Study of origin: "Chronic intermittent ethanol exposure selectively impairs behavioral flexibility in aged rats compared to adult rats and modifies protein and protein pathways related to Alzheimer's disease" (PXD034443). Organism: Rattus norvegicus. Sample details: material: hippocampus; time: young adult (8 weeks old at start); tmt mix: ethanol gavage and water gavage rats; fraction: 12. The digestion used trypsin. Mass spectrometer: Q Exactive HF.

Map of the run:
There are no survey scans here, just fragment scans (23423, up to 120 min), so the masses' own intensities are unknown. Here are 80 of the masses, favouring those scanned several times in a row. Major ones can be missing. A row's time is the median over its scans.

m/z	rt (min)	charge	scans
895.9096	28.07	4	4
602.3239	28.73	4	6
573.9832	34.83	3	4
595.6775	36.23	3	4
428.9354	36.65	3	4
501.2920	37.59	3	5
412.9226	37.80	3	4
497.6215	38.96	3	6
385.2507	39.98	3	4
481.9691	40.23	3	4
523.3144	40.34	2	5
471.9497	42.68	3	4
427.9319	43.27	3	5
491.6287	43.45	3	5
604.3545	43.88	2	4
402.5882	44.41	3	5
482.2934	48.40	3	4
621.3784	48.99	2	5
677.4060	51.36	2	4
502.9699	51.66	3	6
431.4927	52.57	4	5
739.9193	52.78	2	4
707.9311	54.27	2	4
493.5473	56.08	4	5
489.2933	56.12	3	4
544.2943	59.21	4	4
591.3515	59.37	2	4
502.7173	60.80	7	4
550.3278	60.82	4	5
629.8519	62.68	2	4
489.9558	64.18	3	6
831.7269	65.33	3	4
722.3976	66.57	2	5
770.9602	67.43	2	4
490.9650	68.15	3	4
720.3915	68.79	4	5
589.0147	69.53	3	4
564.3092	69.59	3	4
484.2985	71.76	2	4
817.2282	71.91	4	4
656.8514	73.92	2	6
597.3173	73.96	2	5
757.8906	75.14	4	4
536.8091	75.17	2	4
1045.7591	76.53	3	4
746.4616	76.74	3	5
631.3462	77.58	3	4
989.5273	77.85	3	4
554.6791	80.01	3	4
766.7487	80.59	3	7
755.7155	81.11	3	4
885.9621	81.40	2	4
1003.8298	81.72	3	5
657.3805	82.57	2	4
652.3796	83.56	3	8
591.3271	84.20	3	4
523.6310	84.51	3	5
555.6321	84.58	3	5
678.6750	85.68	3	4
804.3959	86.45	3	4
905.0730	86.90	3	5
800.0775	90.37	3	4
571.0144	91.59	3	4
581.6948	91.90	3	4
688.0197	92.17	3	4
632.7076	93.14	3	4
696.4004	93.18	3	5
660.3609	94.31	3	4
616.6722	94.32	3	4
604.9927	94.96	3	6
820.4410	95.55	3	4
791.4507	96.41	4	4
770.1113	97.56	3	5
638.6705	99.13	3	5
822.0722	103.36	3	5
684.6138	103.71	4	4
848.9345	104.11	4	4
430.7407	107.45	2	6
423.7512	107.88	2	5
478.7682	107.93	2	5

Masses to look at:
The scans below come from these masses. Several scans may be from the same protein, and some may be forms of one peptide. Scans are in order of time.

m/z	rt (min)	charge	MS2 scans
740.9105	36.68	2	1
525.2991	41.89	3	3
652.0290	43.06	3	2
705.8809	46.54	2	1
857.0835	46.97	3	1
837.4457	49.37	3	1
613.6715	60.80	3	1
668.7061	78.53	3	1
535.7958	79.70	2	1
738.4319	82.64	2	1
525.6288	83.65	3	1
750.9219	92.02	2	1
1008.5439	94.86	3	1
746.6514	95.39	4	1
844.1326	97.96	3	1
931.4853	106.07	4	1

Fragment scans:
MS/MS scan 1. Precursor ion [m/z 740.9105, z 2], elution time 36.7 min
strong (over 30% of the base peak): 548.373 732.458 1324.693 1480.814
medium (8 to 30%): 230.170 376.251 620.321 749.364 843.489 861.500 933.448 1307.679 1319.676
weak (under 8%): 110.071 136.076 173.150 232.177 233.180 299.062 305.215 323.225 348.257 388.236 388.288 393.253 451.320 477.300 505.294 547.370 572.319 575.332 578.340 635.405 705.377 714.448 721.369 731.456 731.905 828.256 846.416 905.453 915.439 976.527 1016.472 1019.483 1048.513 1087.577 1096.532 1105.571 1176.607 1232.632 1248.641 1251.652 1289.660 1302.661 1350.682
Proposed sequence: (+304.21)-AEDEPSPK(+304.21)
Match confidence: 0.99
Source protein: cAMP and cAMP-inhibited cGMP 3',5'-cyclic phosphodiesterase 10A (Pde10a, Q9QYJ6)
Peaks accounted for: 1480.814 (parent), 548.373 (y2), 732.458 (y4), 749.364 (b4), 620.321 (b3), 933.448 (b6), 861.500 (y5), 843.489 (y5-18), 376.251 (b1), 721.369 (a4), 305.215 (intact tag), 505.294 (b2), 1105.571 (y7), 976.527 (y6), 635.405 (y3), 731.905 (parent-18^2), 451.320 (y1), 846.416 (b5), 905.453 (a6), 915.439 (b6-18), 348.257 (a1), 714.448 (y4-18), 477.300 (a2)

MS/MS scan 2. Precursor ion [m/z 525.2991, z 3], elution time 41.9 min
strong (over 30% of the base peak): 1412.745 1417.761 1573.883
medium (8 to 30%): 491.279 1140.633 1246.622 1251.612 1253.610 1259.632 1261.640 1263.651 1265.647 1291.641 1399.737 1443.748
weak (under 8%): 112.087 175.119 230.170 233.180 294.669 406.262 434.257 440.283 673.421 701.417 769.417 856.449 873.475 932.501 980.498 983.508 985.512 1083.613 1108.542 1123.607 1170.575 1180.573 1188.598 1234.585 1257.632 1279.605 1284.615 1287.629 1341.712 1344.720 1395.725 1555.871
Proposed sequence: GPK(+304.21)GGSGDYK(+304.21)
Match confidence: 0.25
Other contenders: (+304.21)-EGEK(+304.21)EAFR 0.15
Source protein: Complement C1q subcomponent subunit B (C1qb, P31721), if the peptide is right
Peaks accounted for under the best match: 1573.883 (parent), 856.449 (y5-17), 769.417 (y4-17), 701.417 (b5), 873.475 (y5)

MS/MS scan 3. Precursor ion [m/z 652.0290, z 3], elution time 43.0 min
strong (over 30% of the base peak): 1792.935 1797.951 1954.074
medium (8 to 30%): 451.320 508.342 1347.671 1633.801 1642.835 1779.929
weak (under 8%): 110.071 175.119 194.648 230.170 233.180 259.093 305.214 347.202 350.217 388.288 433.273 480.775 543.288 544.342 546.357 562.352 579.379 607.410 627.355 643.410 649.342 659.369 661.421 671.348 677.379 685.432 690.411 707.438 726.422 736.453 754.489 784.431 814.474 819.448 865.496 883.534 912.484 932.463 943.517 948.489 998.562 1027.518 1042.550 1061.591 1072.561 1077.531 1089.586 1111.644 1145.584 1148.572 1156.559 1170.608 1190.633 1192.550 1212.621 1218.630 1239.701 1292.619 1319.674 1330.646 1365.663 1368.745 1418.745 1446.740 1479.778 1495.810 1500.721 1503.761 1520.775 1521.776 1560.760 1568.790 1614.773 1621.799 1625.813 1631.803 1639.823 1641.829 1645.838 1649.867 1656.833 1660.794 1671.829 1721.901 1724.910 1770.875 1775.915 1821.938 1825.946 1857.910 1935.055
Proposed sequence: (+304.21)-QLREEEEEVGK(+304.21)
Match confidence: 0.90
Source protein: Coiled-coil domain containing 12 (Predicted), isoform CRA_a (Ccdc12, A6I3G1)
Peaks accounted for: 1954.074 (parent), 1347.671 (b8), 508.342 (y2), 451.320 (y1), 1446.740 (b9), 1319.674 (a8), 1218.630 (b7), 607.410 (y3), 305.214 (intact tag), 1503.761 (b10), 1418.745 (a9), 1089.586 (b6), 736.453 (y4), 433.273 (b1), 1190.633 (a7), 1061.591 (a6), 814.474 (b4-17), 943.517 (b5-17), 865.496 (y5), 685.432 (b3-17), 1330.646 (b8-17), 546.357 (b2), 1072.561 (b6-17), 480.775 (b5^2)

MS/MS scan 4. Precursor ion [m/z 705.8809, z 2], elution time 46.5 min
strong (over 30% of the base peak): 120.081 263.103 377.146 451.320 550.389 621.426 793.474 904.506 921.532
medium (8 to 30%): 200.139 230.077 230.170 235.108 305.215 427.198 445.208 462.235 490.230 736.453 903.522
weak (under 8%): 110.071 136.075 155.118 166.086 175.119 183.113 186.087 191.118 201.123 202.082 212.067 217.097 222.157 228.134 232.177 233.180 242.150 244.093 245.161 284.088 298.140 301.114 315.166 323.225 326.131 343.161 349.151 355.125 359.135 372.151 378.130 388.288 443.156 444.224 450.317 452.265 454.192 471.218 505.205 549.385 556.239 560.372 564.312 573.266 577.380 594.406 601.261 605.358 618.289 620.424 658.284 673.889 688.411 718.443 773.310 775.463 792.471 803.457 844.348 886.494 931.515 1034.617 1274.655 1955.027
Proposed sequence: FDNIQGDAVK(+304.21)
Match confidence: 0.99
Source protein: Trafficking protein particle complex subunit 12 (Trappc12, D3ZE49)
Peaks accounted for: 451.320 (y1), 793.474 (y5), 377.146 (b3), 120.081 (Imm-F), 621.426 (y3), 263.103 (b2), 550.389 (y2), 921.532 (y6), 904.506 (y6-17), 200.139 (NI-28 internal), 462.235 (a4), 736.453 (y4), 490.230 (b4), 235.108 (a2), 903.522 (y6-18), 230.077 (DN internal), 305.215 (intact tag), 343.161 (DNI internal), 228.134 (NI internal), 452.265 (y6-18^2), 349.151 (a3), 601.261 (b5-17), 359.135 (b3-18), 775.463 (y5-18), 242.150 (IQ internal), 1034.617 (y7), 301.114 (QGD internal), 471.218 (DNIQ internal), 372.151 (QGDA internal), 244.093 (GDA internal), 844.348 (b8-17), 658.284 (b6-17), 186.087 (QG internal), 618.289 (b5), 773.310 (b7-17), 718.443 (y4-18), 202.082 (DN-28 internal)

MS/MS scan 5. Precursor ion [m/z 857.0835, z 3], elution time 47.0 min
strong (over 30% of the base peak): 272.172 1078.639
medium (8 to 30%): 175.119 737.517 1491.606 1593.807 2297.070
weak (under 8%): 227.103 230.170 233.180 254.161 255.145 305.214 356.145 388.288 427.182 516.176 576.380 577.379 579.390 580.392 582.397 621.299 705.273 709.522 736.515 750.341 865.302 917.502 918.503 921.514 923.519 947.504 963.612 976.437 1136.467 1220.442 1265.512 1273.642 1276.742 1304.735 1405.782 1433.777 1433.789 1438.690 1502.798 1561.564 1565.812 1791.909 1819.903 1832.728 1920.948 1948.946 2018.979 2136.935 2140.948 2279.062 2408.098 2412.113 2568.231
Proposed sequence: (+304.21)-K(+304.21)PEDPEEC(+57.02)PEEAYDPR
Match confidence: 0.99
Source protein: NEFA-interacting nuclear protein NIP30 (Psme3ip1, Q6AY90)
Peaks accounted for: 272.172 (y2), 1078.639 (b4), 1491.606 (y12), 737.517 (b1), 1593.807 (b8), 175.119 (y1), 1433.777 (b7), 1948.946 (b11), 1565.812 (a8), 255.145 (y2-17), 976.437 (y8), 1304.735 (b6), 1819.903 (b10), 705.273 (PEEAYD internal), 1832.728 (y15), 709.522 (a1), 963.612 (b3), 356.145 (PEE internal), 1136.467 (y9), 516.176 (PEEC(+57.02) internal), 254.161 (y2-18), 227.103 (PE internal), 305.214 (intact tag), 1265.512 (y10), 621.299 (y5), 750.341 (y6), 1405.782 (a7), 427.182 (PEEA internal), 1276.742 (a6), 1920.948 (a11), 1791.909 (a10)

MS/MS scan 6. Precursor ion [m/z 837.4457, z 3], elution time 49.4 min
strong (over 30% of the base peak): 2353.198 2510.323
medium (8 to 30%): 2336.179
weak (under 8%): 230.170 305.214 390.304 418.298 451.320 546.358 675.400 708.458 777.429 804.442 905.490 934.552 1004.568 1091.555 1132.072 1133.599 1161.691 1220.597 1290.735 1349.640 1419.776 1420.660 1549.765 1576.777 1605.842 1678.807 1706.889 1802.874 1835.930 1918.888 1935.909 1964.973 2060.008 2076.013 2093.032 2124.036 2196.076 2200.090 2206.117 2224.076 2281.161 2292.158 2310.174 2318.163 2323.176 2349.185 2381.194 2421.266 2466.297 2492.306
Proposed sequence: (+304.21)-LQEETGEEEARPESGLK(+304.21)
Match confidence: 0.99
Source protein: Chloride intracellular channel protein 6 (Clic6, Q811Q2)
Peaks accounted for: 2510.323 (parent), 934.552 (y6), 2093.032 (y16), 1161.691 (y8), 2076.013 (y16-17), 418.298 (b1), 1706.889 (y13), 1576.777 (b11), 804.442 (b4), 1964.973 (y15), 1835.930 (y14), 305.214 (intact tag), 451.320 (y1), 1349.640 (b9), 708.458 (y4), 1290.735 (y9), 1091.555 (b7), 546.358 (b2), 675.400 (b3), 1605.842 (y12), 1419.776 (y10), 1802.874 (b13), 1220.597 (b8), 905.490 (b5), 390.304 (a1), 2060.008 (b16)

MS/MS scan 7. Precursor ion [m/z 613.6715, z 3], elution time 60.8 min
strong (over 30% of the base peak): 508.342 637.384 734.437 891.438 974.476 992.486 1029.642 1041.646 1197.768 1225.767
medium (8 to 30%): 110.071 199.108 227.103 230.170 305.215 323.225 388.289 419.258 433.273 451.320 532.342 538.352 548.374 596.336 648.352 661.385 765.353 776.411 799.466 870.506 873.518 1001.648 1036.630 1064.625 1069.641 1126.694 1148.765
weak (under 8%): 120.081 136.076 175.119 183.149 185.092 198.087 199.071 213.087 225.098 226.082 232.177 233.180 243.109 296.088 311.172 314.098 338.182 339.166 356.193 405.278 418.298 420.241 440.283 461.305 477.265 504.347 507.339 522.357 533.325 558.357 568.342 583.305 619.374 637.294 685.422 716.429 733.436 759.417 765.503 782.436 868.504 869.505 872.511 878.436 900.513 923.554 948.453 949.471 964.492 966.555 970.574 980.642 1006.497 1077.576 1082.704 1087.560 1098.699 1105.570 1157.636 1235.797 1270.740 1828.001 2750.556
Proposed sequence: (+304.21)-NLEDDTLPEGK(+304.21)
Match confidence: 0.99
Source protein: Zinc finger protein 638 (Zfp638, A0ABK0LYF2)
Peaks accounted for: 734.437 (y4), 508.342 (y2), 891.438 (b5), 637.384 (y3), 992.486 (b6), 974.476 (b6-18), 661.385 (b3), 451.320 (y1), 532.342 (b2), 305.215 (intact tag), 776.411 (b4), 419.258 (b1), 1105.570 (b7), 716.429 (y4-18), 964.492 (a6), 619.374 (y3-18), 1077.576 (a7), 504.347 (a2), 1087.560 (b7-18)

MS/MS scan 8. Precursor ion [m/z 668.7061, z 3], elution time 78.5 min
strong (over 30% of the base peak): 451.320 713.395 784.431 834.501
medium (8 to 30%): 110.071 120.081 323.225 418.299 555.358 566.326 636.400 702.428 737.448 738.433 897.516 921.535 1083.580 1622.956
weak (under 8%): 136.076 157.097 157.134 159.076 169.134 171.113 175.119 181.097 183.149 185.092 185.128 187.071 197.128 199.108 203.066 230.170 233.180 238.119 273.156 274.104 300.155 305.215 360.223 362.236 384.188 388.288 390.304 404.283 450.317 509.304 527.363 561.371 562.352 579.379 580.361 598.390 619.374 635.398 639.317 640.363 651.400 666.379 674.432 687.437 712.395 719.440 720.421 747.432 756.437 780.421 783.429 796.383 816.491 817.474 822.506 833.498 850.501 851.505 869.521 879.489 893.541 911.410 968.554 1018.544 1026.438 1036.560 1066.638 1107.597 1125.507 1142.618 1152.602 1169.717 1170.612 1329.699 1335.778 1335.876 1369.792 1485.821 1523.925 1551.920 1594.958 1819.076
Proposed sequence: (+304.21)-GFGFAIADSPTGQK(+304.21)
Match confidence: 0.99
Source protein: Membrane-associated guanylate kinase, WW and PDZ domain-containing protein 3 (Magi3, Q9JK71)
Peaks accounted for: 784.431 (b5), 713.395 (b4), 834.501 (y5), 451.320 (y1), 636.400 (y3), 120.081 (Imm-F), 897.516 (b6), 566.326 (b3), 737.448 (y4), 921.535 (y6), 1083.580 (b8), 562.352 (y2-17), 756.437 (a5), 1170.612 (b9), 305.215 (intact tag), 968.554 (b7), 579.379 (y2), 171.113 (PT-28 internal), 199.108 (PT internal), 1036.560 (y7), 509.304 (b2), 1152.602 (b9-18), 869.521 (a6), 619.374 (y3-17), 300.155 (IAD internal), 817.474 (y5-17), 185.128 (AI internal), 157.134 (AI-28 internal), 362.236 (b1), 816.491 (y5-18), 720.421 (y4-17), 1107.597 (y8), 1142.618 (a9), 274.104 (ADS internal), 203.066 (DS internal), 719.440 (y4-18), 159.076 (TG internal), 187.071 (AD internal), 185.092 (SP internal), 384.188 (PTGQ internal), 157.097 (SP-28 internal), 561.371 (y2-18), 1018.544 (y7-18), 181.097 (PT-18 internal), 360.223 (y4-18^2)

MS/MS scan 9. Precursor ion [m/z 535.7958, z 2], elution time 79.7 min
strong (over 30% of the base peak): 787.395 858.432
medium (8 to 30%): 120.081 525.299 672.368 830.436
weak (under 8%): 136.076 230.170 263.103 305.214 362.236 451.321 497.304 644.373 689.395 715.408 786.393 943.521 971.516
Proposed sequence: no confident match

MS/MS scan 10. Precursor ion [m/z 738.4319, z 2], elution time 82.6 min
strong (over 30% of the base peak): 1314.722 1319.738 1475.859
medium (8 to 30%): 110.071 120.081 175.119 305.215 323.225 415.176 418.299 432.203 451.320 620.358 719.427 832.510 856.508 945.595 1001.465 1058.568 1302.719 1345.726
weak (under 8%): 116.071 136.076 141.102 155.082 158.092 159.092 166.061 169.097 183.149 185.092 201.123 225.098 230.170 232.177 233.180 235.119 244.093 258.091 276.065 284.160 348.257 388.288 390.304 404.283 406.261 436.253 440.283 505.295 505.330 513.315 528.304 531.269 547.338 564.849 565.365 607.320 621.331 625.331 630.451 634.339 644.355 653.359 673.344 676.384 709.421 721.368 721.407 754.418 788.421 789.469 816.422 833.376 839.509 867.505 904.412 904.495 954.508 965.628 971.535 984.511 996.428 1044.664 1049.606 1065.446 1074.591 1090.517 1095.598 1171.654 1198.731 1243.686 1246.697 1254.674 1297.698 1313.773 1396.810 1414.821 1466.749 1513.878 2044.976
Proposed sequence: (+304.21)-ISDVLLVPC(+57.02)R
Match confidence: 0.99
Source protein: Zinc finger protein 638 (Zfp638, A0ABK0LYF2)
Peaks accounted for: 1475.859 (parent), 856.508 (y7), 1058.568 (y9), 832.510 (b5), 175.119 (y1), 945.595 (b6), 432.203 (y3), 418.299 (b1), 415.176 (y3-17), 620.358 (b3), 305.215 (intact tag), 719.427 (b4), 1044.664 (b7), 390.304 (a1), 531.269 (y4), 971.535 (y8), 644.355 (y5), 505.330 (b2), 158.092 (y1-17), 954.508 (y8-17)

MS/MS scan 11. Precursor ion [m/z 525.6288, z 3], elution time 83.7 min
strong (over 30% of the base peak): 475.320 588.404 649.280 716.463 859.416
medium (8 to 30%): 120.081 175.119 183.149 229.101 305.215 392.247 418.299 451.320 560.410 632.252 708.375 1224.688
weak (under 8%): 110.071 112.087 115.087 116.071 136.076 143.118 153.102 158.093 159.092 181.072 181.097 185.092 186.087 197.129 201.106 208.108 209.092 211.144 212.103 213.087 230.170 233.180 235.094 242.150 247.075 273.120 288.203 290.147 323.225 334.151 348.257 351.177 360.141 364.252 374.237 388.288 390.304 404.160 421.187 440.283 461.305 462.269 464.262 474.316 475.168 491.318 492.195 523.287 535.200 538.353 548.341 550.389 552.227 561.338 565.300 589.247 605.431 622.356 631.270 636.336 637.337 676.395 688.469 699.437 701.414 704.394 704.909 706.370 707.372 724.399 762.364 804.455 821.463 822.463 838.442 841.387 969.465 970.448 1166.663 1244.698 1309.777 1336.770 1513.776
Proposed sequence: (+304.21)-LGIQPIPMMDR
Match confidence: 0.99
Source protein: cAMP and cAMP-inhibited cGMP 3',5'-cyclic phosphodiesterase 10A (Pde10a, Q9QYJ6)
Peaks accounted for: 649.280 (y5), 475.320 (b2), 588.404 (b3), 716.463 (b4), 859.416 (y7), 183.149 (PI-28 internal), 175.119 (y1), 560.410 (a3), 418.299 (b1), 632.252 (y5-17), 305.215 (intact tag), 229.101 (PM internal), 552.227 (y4), 201.106 (PM-28 internal), 688.469 (a4), 404.160 (y3-17), 421.187 (y3), 475.168 (PMMD internal), 273.120 (y2-17), 762.364 (y6), 390.304 (a1), 211.144 (PI internal), 158.093 (y1-17), 969.465 (y8-18), 535.200 (y4-17), 360.141 (PMM internal), 970.448 (y8-17), 631.270 (y5-18), 290.147 (y2), 699.437 (b4-17), 112.087 (Imm-R-17), 242.150 (IQ internal), 247.075 (MD internal)

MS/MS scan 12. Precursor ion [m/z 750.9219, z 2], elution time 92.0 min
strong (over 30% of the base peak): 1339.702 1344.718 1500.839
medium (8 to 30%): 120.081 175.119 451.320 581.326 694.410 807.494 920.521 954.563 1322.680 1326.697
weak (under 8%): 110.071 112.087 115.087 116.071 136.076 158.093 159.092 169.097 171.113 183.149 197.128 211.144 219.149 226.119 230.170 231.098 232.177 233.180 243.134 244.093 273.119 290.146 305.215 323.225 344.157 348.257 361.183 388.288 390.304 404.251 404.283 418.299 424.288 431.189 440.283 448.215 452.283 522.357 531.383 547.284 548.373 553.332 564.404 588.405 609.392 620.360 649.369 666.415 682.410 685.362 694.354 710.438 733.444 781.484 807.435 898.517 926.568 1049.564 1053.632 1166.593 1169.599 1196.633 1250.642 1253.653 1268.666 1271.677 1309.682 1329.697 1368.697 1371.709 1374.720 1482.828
Proposed sequence: (+304.21)-FEIIFVSADR
Match confidence: 0.99
Source protein: Nucleoredoxin (Nxn, A0A8I6A4C2)
Peaks accounted for: 1500.839 (parent), 175.119 (y1), 120.081 (Imm-F), 807.494 (b4), 694.410 (b3), 954.563 (b5), 920.521 (y8), 581.326 (b2), 1049.564 (y9), 305.215 (intact tag), 807.435 (y7), 452.283 (b1), 694.354 (y6), 1053.632 (b6), 158.093 (y1-17), 273.119 (y2-17), 448.215 (y4), 424.288 (a1), 666.415 (a3), 547.284 (y5), 112.087 (Imm-R-17), 431.189 (y4-17), 361.183 (y3), 290.146 (y2), 553.332 (a2), 344.157 (y3-17), 926.568 (a5)

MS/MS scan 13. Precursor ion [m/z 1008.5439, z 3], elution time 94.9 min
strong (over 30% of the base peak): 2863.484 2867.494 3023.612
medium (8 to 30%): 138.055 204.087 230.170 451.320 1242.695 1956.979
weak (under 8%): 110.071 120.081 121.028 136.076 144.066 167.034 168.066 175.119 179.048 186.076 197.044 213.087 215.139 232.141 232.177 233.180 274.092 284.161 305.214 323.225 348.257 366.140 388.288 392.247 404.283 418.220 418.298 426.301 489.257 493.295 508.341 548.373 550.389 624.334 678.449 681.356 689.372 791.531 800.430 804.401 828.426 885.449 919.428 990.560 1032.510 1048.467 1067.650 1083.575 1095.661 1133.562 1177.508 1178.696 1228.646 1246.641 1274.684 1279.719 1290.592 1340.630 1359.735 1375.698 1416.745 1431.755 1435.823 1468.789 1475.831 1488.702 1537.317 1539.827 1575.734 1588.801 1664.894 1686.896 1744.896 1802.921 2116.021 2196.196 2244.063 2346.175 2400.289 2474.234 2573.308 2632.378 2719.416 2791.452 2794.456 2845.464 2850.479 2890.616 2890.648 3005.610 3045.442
Proposed sequence: (+304.21)-STMGFGFTIIGGDRPDEFLQVK(+304.21)
Match confidence: 0.99
Source protein: Membrane-associated guanylate kinase, WW and PDZ domain-containing protein 3 (Magi3, Q9JK71)
Peaks accounted for: 3023.612 (parent), 451.320 (y1), 1956.979 (b16), 120.081 (Imm-F), 2474.234 (b20), 1435.823 (y9), 305.214 (intact tag), 2573.308 (b21), 1067.650 (y6), 550.389 (y2), 828.426 (b5), 1664.894 (y12), 624.334 (b3), 681.356 (b4), 1744.896 (b14), 885.449 (b6), 1133.562 (b8), 2400.289 (y19), 1246.641 (b9), 392.247 (b1), 1279.719 (y8), 2632.378 (y21), 1588.801 (b13), 1032.510 (b7), 1228.646 (b9-18), 2346.175 (b19), 1416.745 (b11), 678.449 (y3), 2196.196 (y17), 1359.735 (b10), 800.430 (a5), 791.531 (y4), 493.295 (b2)

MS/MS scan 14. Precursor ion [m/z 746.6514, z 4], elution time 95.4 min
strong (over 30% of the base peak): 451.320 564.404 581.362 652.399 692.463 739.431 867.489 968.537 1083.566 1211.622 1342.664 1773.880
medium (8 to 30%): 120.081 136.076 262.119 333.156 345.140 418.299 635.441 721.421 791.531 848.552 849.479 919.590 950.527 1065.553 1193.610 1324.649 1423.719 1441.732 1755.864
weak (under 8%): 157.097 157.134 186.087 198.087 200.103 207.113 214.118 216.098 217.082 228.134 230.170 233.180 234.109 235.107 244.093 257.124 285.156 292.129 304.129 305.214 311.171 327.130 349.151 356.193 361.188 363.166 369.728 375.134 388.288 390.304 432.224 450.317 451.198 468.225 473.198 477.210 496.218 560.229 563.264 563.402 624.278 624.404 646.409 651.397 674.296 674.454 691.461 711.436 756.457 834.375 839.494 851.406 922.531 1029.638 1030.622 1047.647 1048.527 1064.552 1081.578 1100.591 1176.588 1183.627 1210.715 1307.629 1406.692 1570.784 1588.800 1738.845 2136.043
Proposed sequence: (+304.21)-IYASQTDQMVFNAYQAGVGALK(+304.21)
Match confidence: 0.99
Source protein: Charged multivesicular body protein 7 (Chmp7, D4A7H9)
Peaks accounted for: 692.463 (y4), 451.320 (y1), 652.399 (b3), 564.404 (y2), 1342.664 (b9), 867.489 (b5), 1773.880 (b13), 739.431 (b4), 581.362 (b2), 1211.622 (b8), 1083.566 (b7), 968.537 (b6), 136.076 (Imm-Y), 418.299 (b1), 848.552 (y6), 1193.610 (b8-18), 635.441 (y3), 721.421 (b4-18), 919.590 (y7), 1441.732 (b10), 1755.864 (b13-18), 849.479 (b5-18), 1324.649 (b9-18), 345.140 (QTD internal), 1065.553 (b7-18), 120.081 (Imm-F), 791.531 (y5), 333.156 (FNA internal), 262.119 (FN internal), 1423.719 (b10-18), 950.527 (b6-18), 292.129 (YQ internal), 216.098 (SQ internal), 244.093 (DQ internal), 1047.647 (y8), 217.082 (TD internal), 305.214 (intact tag), 1588.800 (b11), 432.224 (VFNA internal), 363.166 (AYQ internal), 200.103 (QA internal), 257.124 (QAG internal), 361.188 (VFN internal), 390.304 (a1), 349.151 (NAY internal), 157.097 (GV internal), 327.130 (QTD-18 internal), 1030.622 (y8-17), 839.494 (a5), 1210.715 (y9), 711.436 (a4), 2136.043 (b16), 186.087 (NA internal), 285.156 (AGVG internal), 198.087 (SQ-18 internal), 624.404 (a3), 473.198 (QTDQ internal), 477.210 (NAYQ internal), 228.134 (AGV internal), 1183.627 (a8), 375.134 (DQM internal), 496.218 (FNAY internal), 356.193 (QAGV internal), 1570.784 (b11-18), 207.113 (YA-28 internal), 214.118 (GVG internal), 674.454 (y4-18), 235.107 (YA internal)

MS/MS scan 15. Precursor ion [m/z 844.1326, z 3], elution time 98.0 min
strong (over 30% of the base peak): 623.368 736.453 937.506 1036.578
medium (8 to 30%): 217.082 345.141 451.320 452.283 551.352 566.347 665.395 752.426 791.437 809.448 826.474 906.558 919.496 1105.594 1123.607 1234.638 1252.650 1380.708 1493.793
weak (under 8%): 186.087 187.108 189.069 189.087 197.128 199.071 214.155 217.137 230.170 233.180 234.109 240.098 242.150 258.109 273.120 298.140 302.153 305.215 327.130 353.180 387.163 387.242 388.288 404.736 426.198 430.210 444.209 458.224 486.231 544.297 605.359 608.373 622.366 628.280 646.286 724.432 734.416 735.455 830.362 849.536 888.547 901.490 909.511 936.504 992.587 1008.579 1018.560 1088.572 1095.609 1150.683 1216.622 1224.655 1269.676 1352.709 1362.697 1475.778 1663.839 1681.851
Proposed sequence: (+304.21)-FVGGSGQVSEQIMGLLGDK(+304.21)
Match confidence: 0.99
Source protein: Amine oxidase [flavin-containing] A (Maoa, P21396)
Peaks accounted for: 1036.578 (b8), 623.368 (y3), 937.506 (b7), 736.453 (y4), 1493.793 (b12), 906.558 (y6), 1123.607 (b9), 451.320 (y1), 752.426 (b5), 1380.708 (b11), 1252.650 (b10), 566.347 (y2), 551.352 (b2), 809.448 (b6), 1105.594 (b9-18), 665.395 (b4), 1234.638 (b10-18), 345.141 (SEQ internal), 919.496 (b7-18), 791.437 (b6-18), 452.283 (b1), 217.082 (SE internal), 1362.697 (b11-18), 608.373 (b3), 849.536 (y5), 1008.579 (a8), 909.511 (a7), 302.153 (IMG internal), 186.087 (GQ internal), 1475.778 (b12-18), 734.416 (b5-18), 240.098 (EQ-18 internal), 305.215 (intact tag), 258.109 (EQ internal), 444.209 (QVSE internal), 1150.683 (y8), 327.130 (SEQ-18 internal), 214.155 (QI-28 internal), 1681.851 (b14), 724.432 (a5), 189.087 (SE-28 internal), 242.150 (QI internal), 605.359 (y3-18), 1018.560 (b8-18), 458.224 (SEQI internal), 199.071 (SE-18 internal), 273.120 (SGQ internal), 1224.655 (a10), 189.069 (MG internal), 1663.839 (b14-18), 1352.709 (a11), 1095.609 (a9), 888.547 (y6-18), 187.108 (VS internal), 430.210 (QIMG internal)

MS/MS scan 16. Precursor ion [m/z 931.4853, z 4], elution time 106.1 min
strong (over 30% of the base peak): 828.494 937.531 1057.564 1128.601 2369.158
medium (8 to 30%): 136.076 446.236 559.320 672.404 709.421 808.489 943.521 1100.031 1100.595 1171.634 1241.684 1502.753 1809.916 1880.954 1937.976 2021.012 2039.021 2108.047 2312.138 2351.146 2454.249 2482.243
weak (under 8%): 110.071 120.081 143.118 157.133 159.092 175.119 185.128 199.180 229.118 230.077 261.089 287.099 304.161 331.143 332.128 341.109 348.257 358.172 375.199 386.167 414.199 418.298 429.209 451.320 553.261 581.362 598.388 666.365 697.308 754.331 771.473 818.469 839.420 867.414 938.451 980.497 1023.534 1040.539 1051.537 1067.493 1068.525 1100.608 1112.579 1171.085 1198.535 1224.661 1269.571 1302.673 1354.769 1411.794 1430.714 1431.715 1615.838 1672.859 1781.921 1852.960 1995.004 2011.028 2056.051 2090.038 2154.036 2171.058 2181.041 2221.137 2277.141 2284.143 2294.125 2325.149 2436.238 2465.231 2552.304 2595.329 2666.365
Proposed sequence: (+304.21)-LYQVEYAMEAIGHAGTC(+57.02)LGILANDGVLLAAER
Match confidence: 0.99
Source protein: Proteasome subunit alpha type-4 (Psma4, P21670)
Peaks accounted for: 2369.158 (b19), 1128.601 (y11), 1057.564 (y10), 937.531 (b5), 828.494 (y8), 1171.634 (b7), 672.404 (y6), 2482.243 (b20), 709.421 (b3), 808.489 (b4), 943.521 (y9), 1880.954 (b14), 2312.138 (b18), 136.076 (Imm-Y), 2039.021 (b16), 1241.684 (y12), 2454.249 (a20), 1809.916 (b13), 1100.031 (b17^2), 559.320 (y5), 446.236 (y4), 1100.595 (b6), 2021.012 (b16-18), 1937.976 (b15), 1502.753 (b10), 2351.146 (b19-18), 2181.041 (b17-18), 2595.329 (b21), 175.119 (y1), 1302.673 (b8), 418.298 (b1), 1615.838 (b11), 581.362 (b2), 375.199 (y3), 771.473 (y7), 2284.143 (a18), 1431.715 (b9), 1781.921 (a13), 1040.539 (y10-17), 1224.661 (y12-17), 1672.859 (b12), 110.071 (Imm-H), 1411.794 (y14), 2666.365 (b22), 2011.028 (a16), 230.077 (ND internal), 304.161 (y2), 185.128 (AI internal), 332.128 (AME internal), 358.172 (y3-17), 261.089 (ME internal), 1852.960 (a14), 157.133 (AI-28 internal), 287.099 (NDG internal), 414.199 (LAND internal), 429.209 (y4-17), 331.143 (C(+57.02)LG internal), 1354.769 (y13), 2465.231 (b20-17), 229.118 (VE internal), 2294.125 (b18-18), 2552.304 (y25), 386.167 (NDGV internal)

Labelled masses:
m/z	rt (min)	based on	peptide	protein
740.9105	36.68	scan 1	(+304.21)-AEDEPSPK(+304.21)	Pde10a
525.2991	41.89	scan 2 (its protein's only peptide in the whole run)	GPK(+304.21)GGSGDYK(+304.21) (only a guess)	C1qb, if the peptide is right (rests on one peptide)
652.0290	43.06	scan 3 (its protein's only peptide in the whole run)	(+304.21)-QLREEEEEVGK(+304.21)	Ccdc12 (rests on one peptide)
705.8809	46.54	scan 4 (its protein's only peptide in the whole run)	FDNIQGDAVK(+304.21)	Trappc12 (rests on one peptide)
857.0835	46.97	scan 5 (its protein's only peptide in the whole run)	(+304.21)-K(+304.21)PEDPEEC(+57.02)PEEAYDPR	Psme3ip1 (rests on one peptide)
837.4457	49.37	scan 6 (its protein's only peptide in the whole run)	(+304.21)-LQEETGEEEARPESGLK(+304.21)	Clic6 (rests on one peptide)
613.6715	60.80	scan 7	(+304.21)-NLEDDTLPEGK(+304.21)	Zfp638
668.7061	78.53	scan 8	(+304.21)-GFGFAIADSPTGQK(+304.21)	Magi3
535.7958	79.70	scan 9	unknown	-
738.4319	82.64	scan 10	(+304.21)-ISDVLLVPC(+57.02)R	Zfp638
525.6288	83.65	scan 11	(+304.21)-LGIQPIPMMDR	Pde10a
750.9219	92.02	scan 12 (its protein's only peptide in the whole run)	(+304.21)-FEIIFVSADR	Nxn (rests on one peptide)
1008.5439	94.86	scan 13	(+304.21)-STMGFGFTIIGGDRPDEFLQVK(+304.21)	Magi3
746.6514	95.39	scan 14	(+304.21)-IYASQTDQMVFNAYQAGVGALK(+304.21)	Chmp7
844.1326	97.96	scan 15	(+304.21)-FVGGSGQVSEQIMGLLGDK(+304.21)	Maoa
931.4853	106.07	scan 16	(+304.21)-LYQVEYAMEAIGHAGTC(+57.02)LGILANDGVLLAAER	Psma4

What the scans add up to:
- Scans 1 and 11: 2 peptides of cAMP and cAMP-inhibited cGMP 3',5'-cyclic phosphodiesterase 10A (Pde10a, Q9QYJ6). These scans cover residues 64-71 and 706-716 of its 794 residues.
- Scans 7 and 10: 2 peptides of Zinc finger protein 638 (Zfp638, A0ABK0LYF2). These scans cover residues 739-749 and 799-808 of its 2017 residues.
- Scans 8 and 13: 2 peptides of Membrane-associated guanylate kinase, WW and PDZ domain-containing protein 3 (Magi3, Q9JK71). These scans cover residues 419-440 and 590-603 of its 1470 residues.